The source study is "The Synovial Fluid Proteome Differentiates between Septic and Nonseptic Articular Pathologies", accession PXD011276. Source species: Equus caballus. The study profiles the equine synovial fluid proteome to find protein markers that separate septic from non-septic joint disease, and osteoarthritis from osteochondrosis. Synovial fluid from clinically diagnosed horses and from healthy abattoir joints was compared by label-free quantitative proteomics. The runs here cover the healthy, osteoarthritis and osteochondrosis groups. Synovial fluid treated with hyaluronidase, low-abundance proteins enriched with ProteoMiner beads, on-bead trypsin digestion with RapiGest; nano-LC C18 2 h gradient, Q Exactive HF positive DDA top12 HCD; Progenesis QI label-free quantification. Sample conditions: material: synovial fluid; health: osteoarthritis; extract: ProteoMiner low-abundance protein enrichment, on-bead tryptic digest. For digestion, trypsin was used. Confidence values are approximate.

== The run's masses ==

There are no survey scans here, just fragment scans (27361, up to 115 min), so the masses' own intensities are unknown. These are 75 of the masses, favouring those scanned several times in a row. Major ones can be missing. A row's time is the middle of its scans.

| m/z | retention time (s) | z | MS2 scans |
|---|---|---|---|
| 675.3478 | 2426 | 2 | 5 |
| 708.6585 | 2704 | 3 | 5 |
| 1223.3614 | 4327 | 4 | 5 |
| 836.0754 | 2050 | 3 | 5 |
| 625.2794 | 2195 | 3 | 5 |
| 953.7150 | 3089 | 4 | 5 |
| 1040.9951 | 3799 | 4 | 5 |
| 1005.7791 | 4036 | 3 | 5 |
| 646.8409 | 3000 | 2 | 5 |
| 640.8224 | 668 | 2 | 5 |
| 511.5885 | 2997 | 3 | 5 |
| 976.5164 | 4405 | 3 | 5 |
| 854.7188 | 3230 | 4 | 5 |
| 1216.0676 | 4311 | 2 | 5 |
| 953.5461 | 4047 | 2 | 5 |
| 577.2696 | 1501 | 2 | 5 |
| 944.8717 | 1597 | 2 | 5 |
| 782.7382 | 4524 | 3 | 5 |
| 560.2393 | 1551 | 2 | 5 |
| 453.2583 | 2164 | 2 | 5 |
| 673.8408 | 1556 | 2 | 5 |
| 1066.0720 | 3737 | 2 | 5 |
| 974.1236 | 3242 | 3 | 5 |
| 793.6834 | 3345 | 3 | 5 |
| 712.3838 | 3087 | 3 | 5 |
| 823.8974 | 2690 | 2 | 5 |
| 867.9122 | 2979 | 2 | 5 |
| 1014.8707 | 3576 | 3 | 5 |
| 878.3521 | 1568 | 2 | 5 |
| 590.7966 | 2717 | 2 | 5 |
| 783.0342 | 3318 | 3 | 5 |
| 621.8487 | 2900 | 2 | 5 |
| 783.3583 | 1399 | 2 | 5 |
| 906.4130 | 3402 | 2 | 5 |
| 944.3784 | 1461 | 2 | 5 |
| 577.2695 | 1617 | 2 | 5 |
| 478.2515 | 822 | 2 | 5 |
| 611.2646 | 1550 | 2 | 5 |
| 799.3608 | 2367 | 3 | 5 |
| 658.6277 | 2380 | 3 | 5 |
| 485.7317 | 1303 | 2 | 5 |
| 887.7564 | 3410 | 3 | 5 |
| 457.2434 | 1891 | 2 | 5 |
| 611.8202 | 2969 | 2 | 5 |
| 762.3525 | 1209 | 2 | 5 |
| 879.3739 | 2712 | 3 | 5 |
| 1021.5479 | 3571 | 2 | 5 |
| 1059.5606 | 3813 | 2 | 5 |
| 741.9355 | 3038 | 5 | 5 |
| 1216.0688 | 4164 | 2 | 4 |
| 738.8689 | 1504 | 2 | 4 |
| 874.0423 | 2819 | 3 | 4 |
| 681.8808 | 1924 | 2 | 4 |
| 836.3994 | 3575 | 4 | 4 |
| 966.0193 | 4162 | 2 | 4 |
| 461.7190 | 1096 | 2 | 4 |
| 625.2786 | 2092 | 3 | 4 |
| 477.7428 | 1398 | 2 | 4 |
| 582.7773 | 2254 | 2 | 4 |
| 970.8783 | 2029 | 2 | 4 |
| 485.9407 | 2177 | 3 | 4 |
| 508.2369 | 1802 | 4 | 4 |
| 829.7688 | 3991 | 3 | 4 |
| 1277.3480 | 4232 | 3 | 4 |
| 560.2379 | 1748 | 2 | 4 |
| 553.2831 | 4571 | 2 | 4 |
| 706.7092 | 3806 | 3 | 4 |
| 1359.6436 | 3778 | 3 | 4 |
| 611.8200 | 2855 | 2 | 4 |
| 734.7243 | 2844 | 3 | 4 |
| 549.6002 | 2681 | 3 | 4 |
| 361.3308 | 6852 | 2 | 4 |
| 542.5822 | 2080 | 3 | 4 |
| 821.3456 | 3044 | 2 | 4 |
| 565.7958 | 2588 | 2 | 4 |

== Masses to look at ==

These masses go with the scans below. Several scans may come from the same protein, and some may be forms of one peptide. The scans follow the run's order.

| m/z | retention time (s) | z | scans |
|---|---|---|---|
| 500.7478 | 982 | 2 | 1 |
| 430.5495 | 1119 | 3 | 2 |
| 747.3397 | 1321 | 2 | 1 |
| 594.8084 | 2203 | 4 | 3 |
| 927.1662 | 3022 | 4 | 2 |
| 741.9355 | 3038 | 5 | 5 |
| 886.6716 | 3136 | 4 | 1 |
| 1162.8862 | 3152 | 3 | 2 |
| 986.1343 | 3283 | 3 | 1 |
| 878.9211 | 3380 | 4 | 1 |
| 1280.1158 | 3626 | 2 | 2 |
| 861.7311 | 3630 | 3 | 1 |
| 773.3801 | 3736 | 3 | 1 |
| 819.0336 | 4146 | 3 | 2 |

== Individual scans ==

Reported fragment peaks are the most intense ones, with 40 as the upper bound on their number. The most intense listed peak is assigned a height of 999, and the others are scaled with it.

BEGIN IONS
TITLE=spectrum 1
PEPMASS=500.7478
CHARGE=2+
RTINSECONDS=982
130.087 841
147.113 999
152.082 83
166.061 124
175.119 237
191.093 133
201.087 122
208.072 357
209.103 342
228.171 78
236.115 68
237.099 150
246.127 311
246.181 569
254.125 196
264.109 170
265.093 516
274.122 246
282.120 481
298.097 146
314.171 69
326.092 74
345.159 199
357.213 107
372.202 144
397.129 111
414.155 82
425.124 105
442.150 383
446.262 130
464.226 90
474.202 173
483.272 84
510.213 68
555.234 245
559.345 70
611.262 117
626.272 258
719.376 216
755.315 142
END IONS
Peptide: (cam)-SHC(cam)IAEVK (more likely than not)
From: Albumin (ALB, P35747), if the peptide is right
What each peak is:
147.113 y1
246.181 y2
446.262 y4
559.345 y5
719.376 y6
282.120 b2
442.150 b3
555.234 b4
626.272 b5
755.315 b6
130.087 y1-NH3
228.171 y2-H2O
357.213 y3-H2O
264.109 b2-H2O
254.125 a2
414.155 a3
201.087 int AE
246.127 int C(cam)I-CO
274.122 int C(cam)I
298.097 int HC(cam)
314.171 int IAE
345.159 int C(cam)IA
474.202 int C(cam)IAE

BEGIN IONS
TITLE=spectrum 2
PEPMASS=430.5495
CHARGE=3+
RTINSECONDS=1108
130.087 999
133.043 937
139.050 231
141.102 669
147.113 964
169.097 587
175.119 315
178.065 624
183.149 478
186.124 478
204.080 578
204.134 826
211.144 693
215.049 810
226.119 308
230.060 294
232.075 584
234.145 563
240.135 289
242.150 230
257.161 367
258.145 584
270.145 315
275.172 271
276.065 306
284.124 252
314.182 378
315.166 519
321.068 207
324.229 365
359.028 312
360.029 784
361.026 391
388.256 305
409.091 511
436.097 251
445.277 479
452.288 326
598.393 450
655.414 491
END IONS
Peptide: AC(cam)C(cam)DK(cam)PLLQK (less likely); (cam)-AC(cam)C(cam)DKPLLQK (less likely); AC(cam)C(cam)D(cam)KPLLQK (less likely)
From: Albumin (ALB, P35747), if the peptide is right
What each peak is (best match):
147.113 y1
275.172 y2
388.256 y3
598.393 y5
232.075 b2
130.087 y1-NH3
257.161 y2-H2O
258.145 y2-NH3
204.080 a2
324.229 int PLL
436.097 int C(cam)C(cam)D
452.288 int PLLQ
133.043 C(cam) immonium

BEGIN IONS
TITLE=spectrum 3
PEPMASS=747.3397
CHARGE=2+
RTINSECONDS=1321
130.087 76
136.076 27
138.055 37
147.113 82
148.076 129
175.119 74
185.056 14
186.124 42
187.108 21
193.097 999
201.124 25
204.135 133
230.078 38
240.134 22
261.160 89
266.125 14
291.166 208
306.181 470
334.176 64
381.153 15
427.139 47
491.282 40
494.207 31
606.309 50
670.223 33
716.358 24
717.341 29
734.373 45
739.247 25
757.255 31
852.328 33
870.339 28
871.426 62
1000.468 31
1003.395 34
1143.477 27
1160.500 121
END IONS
Peptide: (cam)-YIC(cam)EHQDSISGK (more likely than not)
From: Albumin (ALB, P35747), if the peptide is right
What each peak is:
147.113 y1
204.135 y2
291.166 y3
491.282 y5
606.309 y6
734.373 y7
871.426 y8
1000.468 y9
1160.500 y10
334.176 b2
494.207 b3
1003.395 b7
130.087 y1-NH3
186.124 y2-H2O
187.108 y2-NH3
716.358 y7-H2O
717.341 y7-NH3
1143.477 y10-NH3
193.097 a1
306.181 a2
201.124 int SI
266.125 int HQ
381.153 int HQD
427.139 int C(cam)EH
136.076 Y immonium

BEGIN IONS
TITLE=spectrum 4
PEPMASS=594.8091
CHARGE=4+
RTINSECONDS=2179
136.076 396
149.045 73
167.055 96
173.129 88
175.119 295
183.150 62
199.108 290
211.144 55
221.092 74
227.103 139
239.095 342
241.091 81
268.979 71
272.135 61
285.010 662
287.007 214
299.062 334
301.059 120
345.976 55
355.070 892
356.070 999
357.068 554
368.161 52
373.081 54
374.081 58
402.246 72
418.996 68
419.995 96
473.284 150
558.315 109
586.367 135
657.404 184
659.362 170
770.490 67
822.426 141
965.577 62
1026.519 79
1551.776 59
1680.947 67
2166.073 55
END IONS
Peptide: LPESERLPC(cam)SENH(cam)LALALNR (less likely); LPESERLPC(cam)SE(cam)NHLALALNR (less likely)
From: Albumin (ALB, P35747), if the peptide is right
What each peak is (best match):
175.119 y1
402.246 y3
473.284 y4
586.367 y5
657.404 y6
770.490 y7
1551.776 y13
2166.073 y18
211.144 b2
272.135 y2-NH3
183.150 a2

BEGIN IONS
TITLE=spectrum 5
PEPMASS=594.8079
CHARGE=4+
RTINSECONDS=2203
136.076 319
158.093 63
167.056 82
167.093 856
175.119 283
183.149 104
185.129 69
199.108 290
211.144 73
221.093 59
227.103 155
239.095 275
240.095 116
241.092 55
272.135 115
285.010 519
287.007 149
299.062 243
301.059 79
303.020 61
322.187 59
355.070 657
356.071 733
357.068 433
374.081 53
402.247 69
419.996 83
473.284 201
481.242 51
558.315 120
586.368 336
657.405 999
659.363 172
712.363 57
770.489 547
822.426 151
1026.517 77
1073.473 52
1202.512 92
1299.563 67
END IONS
Peptide: LPESERLPC(cam)SENH(cam)LALALNR (less likely); LPESERLPC(cam)SE(cam)NHLALALNR (less likely)
From: Albumin (ALB, P35747), if the peptide is right
What each peak is (best match):
175.119 y1
402.247 y3
473.284 y4
586.368 y5
657.405 y6
770.489 y7
211.144 b2
712.363 b6
158.093 y1-NH3
272.135 y2-NH3
183.149 a2

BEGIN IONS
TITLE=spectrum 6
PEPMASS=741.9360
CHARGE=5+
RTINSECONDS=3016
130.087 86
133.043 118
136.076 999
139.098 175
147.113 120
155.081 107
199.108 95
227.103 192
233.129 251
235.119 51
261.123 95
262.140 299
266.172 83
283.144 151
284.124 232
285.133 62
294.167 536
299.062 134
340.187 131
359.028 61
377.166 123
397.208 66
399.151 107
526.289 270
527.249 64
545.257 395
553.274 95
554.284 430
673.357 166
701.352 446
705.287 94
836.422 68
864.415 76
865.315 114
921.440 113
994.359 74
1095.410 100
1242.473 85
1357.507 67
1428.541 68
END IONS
Peptide: RHPYFYGPELLFHAEEYKADFTEC(cam)C(cam)PADDK (almost certain)
From: Albumin (ALB, P35747)
What each peak is:
147.113 y1
262.140 y2
377.166 y3
545.257 y5
705.287 y6
865.315 y7
994.359 y8
1095.410 y9
1242.473 y10
1357.507 y11
1428.541 y12
294.167 b2
554.284 b4
701.352 b5
864.415 b6
921.440 b7
130.087 y1-NH3
527.249 y5-H2O
266.172 a2
526.289 a4
673.357 a5
836.422 a6
155.081 int GP
199.108 int PE-CO
227.103 int PE
233.129 int PY-CO
235.119 int HP
261.123 int PY
284.124 int GPE
285.133 int FH
340.187 int PEL
397.208 int GPEL
399.151 int PADD
133.043 C(cam) immonium
136.076 Y immonium

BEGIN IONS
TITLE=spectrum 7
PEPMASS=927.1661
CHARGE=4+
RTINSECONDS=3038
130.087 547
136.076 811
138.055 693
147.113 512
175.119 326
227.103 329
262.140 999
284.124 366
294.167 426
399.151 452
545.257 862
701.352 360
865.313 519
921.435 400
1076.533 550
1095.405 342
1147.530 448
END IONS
Same neutral mass as scan 6, at another charge and at about the same time. Recurring here: that scan's b2, b5, b7, y1, y2, y5, y7 and y9.
Peptide: RHPYFYGPELLFHAEEYKADFTEC(cam)C(cam)PADDK (highly likely)
From: Albumin (ALB, P35747)
What each peak is:
147.113 y1
262.140 y2
545.257 y5
865.313 y7
1095.405 y9
294.167 b2
701.352 b5
921.435 b7
1147.530 b9
130.087 y1-NH3
227.103 int PE
284.124 int GPE
399.151 int PADD
136.076 Y immonium

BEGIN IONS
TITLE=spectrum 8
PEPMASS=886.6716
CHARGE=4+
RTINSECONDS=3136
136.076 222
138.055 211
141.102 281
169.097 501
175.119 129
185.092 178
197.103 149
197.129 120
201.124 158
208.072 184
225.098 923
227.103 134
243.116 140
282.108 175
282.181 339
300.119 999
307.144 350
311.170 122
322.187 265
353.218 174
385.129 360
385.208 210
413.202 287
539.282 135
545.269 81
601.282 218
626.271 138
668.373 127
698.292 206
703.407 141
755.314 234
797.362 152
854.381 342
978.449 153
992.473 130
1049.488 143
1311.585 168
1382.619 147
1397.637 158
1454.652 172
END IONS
Peptide: SHC(cam)IAEVKEDDLPSDLPALAADFAEDK(cam)EIC(cam)K (less likely); SHC(cam)IAEVKEDDLPSDLPALAADFAE(cam)DKEIC(cam)K (less likely); SHC(cam)IAEVKEDDLPSDLPALAADFAEDKE(cam)IC(cam)K (less likely); SHC(cam)IAEVKEDDLPSDLPALAADFAED(cam)KEIC(cam)K (less likely)
From: Albumin (ALB, P35747), if the peptide is right
What each peak is (best match):
307.144 y2
978.449 y7
1049.488 y8
1311.585 y10
1382.619 y11
992.473 y26+++
225.098 b2
385.129 b3
698.292 b6
797.362 b7
1397.637 b12
197.103 a2
282.108 int PSD-H2O
282.181 int LPA
300.119 int PSD
353.218 int PALA
413.202 int DLPS
539.282 int PALAAD

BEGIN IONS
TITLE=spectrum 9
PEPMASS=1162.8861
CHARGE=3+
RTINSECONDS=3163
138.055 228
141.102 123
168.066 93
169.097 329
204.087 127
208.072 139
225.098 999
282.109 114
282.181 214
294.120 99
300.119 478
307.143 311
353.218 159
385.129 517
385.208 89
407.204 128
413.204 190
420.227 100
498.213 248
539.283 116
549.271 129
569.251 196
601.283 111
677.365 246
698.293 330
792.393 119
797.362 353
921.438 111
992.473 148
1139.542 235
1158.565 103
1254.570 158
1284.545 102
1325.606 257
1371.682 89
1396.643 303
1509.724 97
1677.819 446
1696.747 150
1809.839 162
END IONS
Peptide: SHC(cam)IAEVKEDDLPSDLPALAADFAEDKEIC(cam)K (almost certain)
From: Albumin (ALB, P35747)
What each peak is:
307.143 y2
420.227 y3
549.271 y4
677.365 y5
792.393 y6
921.438 y7
992.473 y8
1139.542 y9
1254.570 y10
1325.606 y11
1396.643 y12
1509.724 y13
1677.819 y15
225.098 b2
385.129 b3
498.213 b4
569.251 b5
698.293 b6
797.362 b7
1284.545 b11
1696.747 b15
1809.839 b16
141.102 int PA-CO
169.097 int PA
282.109 int PSD-H2O
282.181 int LPA
300.119 int PSD
353.218 int PALA
413.204 int DLPS
539.283 int PALAAD

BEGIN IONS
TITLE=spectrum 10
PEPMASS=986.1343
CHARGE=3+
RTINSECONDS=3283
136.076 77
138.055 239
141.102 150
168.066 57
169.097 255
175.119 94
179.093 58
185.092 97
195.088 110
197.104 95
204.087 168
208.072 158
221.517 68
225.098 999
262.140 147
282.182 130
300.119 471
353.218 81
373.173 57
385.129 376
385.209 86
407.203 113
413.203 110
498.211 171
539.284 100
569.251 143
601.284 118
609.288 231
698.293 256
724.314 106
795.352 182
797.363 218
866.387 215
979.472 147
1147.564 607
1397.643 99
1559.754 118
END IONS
Relative to scan 9, this peptide measures about 530.26 Da lighter. Shared peaks include scan 9's b2, b3, b4, b5, b6 and b7. Moved by the same mass: that scan's y6 to 262.140 (y2 here), y9 to 609.288 (y5 here), y10 to 724.314 (y6 here), y11 to 795.352 (y7 here), y12 to 866.387 (y8 here).
Peptide: SHC(cam)IAEVKEDDLPSDLPALAADFAEDK (almost certain)
From: Albumin (ALB, P35747)
What each peak is:
262.140 y2
609.288 y5
724.314 y6
795.352 y7
866.387 y8
979.472 y9
1147.564 y11
1559.754 y15
225.098 b2
385.129 b3
498.211 b4
569.251 b5
698.293 b6
797.363 b7
1397.643 b12
373.173 y3-H2O
197.104 a2
141.102 int PA-CO
169.097 int PA
185.092 int PS
282.182 int LPA
300.119 int PSD
353.218 int PALA
413.203 int DLPS
539.284 int PALAAD

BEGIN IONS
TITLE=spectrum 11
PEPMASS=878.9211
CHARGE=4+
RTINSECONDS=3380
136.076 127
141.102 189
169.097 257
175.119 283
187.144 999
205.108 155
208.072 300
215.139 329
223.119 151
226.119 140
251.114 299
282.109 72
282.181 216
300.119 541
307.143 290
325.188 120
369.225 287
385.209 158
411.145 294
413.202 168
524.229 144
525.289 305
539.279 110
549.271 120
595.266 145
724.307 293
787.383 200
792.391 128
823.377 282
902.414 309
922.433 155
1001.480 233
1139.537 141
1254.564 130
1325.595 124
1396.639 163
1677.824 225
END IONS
Peptide: (+26)-SHC(cam)IAEVKEDDLPSDLPALAADFAEDKEIC(cam)K (about even)
From: Albumin (ALB, P35747), if the peptide is right
What each peak is:
307.143 y2
549.271 y4
792.391 y6
1139.537 y9
1254.564 y10
1325.595 y11
1396.639 y12
1677.824 y15
251.114 b2
411.145 b3
524.229 b4
595.266 b5
724.307 b6
823.377 b7
223.119 a2
282.109 int PSD-H2O
282.181 int LPA
300.119 int PSD
413.202 int DLPS
539.279 int PALAAD

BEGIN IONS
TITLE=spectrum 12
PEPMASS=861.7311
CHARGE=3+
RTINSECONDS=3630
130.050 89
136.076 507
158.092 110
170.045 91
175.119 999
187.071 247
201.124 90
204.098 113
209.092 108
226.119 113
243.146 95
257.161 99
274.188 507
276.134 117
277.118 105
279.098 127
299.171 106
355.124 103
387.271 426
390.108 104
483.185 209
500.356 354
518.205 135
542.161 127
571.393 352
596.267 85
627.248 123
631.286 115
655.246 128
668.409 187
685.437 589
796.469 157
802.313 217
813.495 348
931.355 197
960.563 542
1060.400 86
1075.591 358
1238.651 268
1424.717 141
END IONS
Peptide: KNC(cam)DLFEEVGEYDFQNALIVR with an aluminium ion in place of three protons (+23.958 Da) (unlocalised) (highly likely)
From: Albumin (ALB, P35747)
What each peak is:
175.119 y1
274.188 y2
387.271 y3
500.356 y4
571.393 y5
685.437 y6
813.495 y7
960.563 y8
1075.591 y9
1238.651 y10
1424.717 y12
243.146 b2
542.161 b4
655.246 b5
802.313 b6
931.355 b7
1060.400 b8
158.092 y1-NH3
257.161 y2-NH3
668.409 y6-NH3
796.469 y7-NH3
226.119 b2-NH3
627.248 a5
187.071 int GE
276.134 int FQ
277.118 int FE
279.098 int YD
299.171 int NAL
136.076 Y immonium

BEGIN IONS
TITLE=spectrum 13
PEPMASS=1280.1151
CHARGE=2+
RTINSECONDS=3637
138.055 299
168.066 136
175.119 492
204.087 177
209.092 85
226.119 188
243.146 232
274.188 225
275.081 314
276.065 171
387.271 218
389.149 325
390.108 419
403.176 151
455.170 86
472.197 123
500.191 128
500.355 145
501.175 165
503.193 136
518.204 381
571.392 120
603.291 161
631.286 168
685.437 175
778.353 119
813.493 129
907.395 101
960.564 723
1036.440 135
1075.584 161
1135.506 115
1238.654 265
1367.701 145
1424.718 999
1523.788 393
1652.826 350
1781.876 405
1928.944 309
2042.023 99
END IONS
Relative to scan 12, the neutral mass is about 23.96 Da lighter. Shared peaks include scan 12's y4, y5, y6, y7, y8, y9, y10 and y12. Moved by the same mass: scan 12's b4 to 518.204, b5 to 631.286, b6 to 778.353, b7 to 907.395, b8 to 1036.440.
Peptide: KNC(cam)DLFEEVGEYDFQNALIVR (almost certain)
From: Albumin (ALB, P35747)
What each peak is:
175.119 y1
274.188 y2
387.271 y3
500.355 y4
571.392 y5
685.437 y6
813.493 y7
960.564 y8
1075.584 y9
1238.654 y10
1367.701 y11
1424.718 y12
1523.788 y13
1652.826 y14
1781.876 y15
1928.944 y16
2042.023 y17
243.146 b2
403.176 b3
518.204 b4
631.286 b5
778.353 b6
907.395 b7
1036.440 b8
1135.506 b9
226.119 b2-NH3
500.191 b4-H2O
501.175 b4-NH3
603.291 a5
275.081 int NC(cam)
276.065 int C(cam)D
389.149 int C(cam)DL
390.108 int NC(cam)D
503.193 int NC(cam)DL

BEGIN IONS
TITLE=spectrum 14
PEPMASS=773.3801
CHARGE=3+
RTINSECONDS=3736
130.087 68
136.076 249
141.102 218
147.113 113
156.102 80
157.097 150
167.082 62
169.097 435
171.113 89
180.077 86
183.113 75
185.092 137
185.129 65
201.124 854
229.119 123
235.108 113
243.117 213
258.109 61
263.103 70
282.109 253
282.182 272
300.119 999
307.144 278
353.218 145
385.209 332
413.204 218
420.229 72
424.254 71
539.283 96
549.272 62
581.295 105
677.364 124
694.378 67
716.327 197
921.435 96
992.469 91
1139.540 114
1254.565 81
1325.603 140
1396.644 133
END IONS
Compared with scan 9, the neutral mass is about 1168.52 Da lighter. The peaks in common include scan 9's y4, y5, y7, y8, y9, y10, y11 and y12.
Peptide: DLPSDLPALAADFAEDKEIC(cam)K (almost certain)
From: Albumin (ALB, P35747)
What each peak is:
147.113 y1
307.144 y2
420.229 y3
549.272 y4
677.364 y5
921.435 y7
992.469 y8
1139.540 y9
1254.565 y10
1325.603 y11
1396.644 y12
229.119 b2
413.204 b4
130.087 y1-NH3
201.124 a2
385.209 a4
258.109 int AAD
282.109 int PSD-H2O
282.182 int LPA
300.119 int PSD
353.218 int PALA
424.254 int PALAA
539.283 int PALAAD
581.295 int PSDLPA

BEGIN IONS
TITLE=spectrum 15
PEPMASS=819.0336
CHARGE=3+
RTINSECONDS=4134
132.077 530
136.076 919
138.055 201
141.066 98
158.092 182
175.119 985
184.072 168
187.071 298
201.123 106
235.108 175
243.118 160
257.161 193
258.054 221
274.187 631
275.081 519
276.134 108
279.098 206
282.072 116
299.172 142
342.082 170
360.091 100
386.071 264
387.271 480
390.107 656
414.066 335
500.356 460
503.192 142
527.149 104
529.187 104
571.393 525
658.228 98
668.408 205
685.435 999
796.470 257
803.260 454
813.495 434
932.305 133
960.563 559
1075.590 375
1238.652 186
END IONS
Relative to scan 12, this peptide measures about 128.09 Da lighter. The peaks in common include that scan's y3, y4, y5, y6, y7, y8, y9 and y10. Moved by the same mass: that scan's b4 to 414.066 (b3 here), b5 to 527.149 (b4 here), b7 to 803.260 (b6 here), b8 to 932.305 (b7 here).
Peptide: NC(cam)DLFEEVGEYDFQNALIVR + an aluminium ion in place of three protons (+23.958 Da) (site open) (highly likely)
From: Albumin (ALB, P35747)
What each peak is:
175.119 y1
274.187 y2
387.271 y3
500.356 y4
571.393 y5
685.435 y6
813.495 y7
960.563 y8
1075.590 y9
1238.652 y10
275.081 b2
414.066 b3
527.149 b4
803.260 b6
932.305 b7
158.092 y1-NH3
257.161 y2-NH3
668.408 y6-NH3
796.470 y7-NH3
258.054 b2-NH3
386.071 a3
187.071 int GE
276.134 int FQ
279.098 int YD
299.172 int NAL
529.187 int D(al)LFE
136.076 Y immonium

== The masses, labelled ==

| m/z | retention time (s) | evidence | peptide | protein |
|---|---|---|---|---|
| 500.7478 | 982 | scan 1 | (cam)-SHC(cam)IAEVK (uncertain) | ALB, if the peptide is right |
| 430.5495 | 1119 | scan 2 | AC(cam)C(cam)DK(cam)PLLQK (only a guess) | ALB, if the peptide is right |
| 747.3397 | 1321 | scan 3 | (cam)-YIC(cam)EHQDSISGK (uncertain) | ALB, if the peptide is right |
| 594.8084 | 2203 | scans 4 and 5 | LPESERLPC(cam)SENH(cam)LALALNR (only a guess) | ALB, if the peptide is right |
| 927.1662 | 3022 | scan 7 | RHPYFYGPELLFHAEEYKADFTEC(cam)C(cam)PADDK | ALB |
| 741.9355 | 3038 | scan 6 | RHPYFYGPELLFHAEEYKADFTEC(cam)C(cam)PADDK | ALB |
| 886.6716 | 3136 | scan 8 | SHC(cam)IAEVKEDDLPSDLPALAADFAEDK(cam)EIC(cam)K (only a guess) | ALB, if the peptide is right |
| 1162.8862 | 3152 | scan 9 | SHC(cam)IAEVKEDDLPSDLPALAADFAEDKEIC(cam)K | ALB |
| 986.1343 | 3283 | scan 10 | SHC(cam)IAEVKEDDLPSDLPALAADFAEDK | ALB |
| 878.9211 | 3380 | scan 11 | (+26)-SHC(cam)IAEVKEDDLPSDLPALAADFAEDKEIC(cam)K (only a guess) | ALB, if the peptide is right |
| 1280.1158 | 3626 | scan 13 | KNC(cam)DLFEEVGEYDFQNALIVR | ALB |
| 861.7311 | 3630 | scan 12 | KNC(cam)DLFEEVGEYDFQNALIVR with an aluminium ion in place of three protons (+23.958 Da) (unlocalised) | ALB |
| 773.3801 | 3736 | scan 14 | DLPSDLPALAADFAEDKEIC(cam)K | ALB |
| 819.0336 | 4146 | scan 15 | NC(cam)DLFEEVGEYDFQNALIVR + an aluminium ion in place of three protons (+23.958 Da) (site open) | ALB |

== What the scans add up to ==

- Scans 6, 7, 9, 10, 12, 13, 14 and 15: 6 peptides of Albumin (ALB, P35747). These scans cover residues 168-197, 310-340 and 413-433 of its 607 residues. Scans 1, 2, 3, 4, 5, 8 and 11 may belong here too.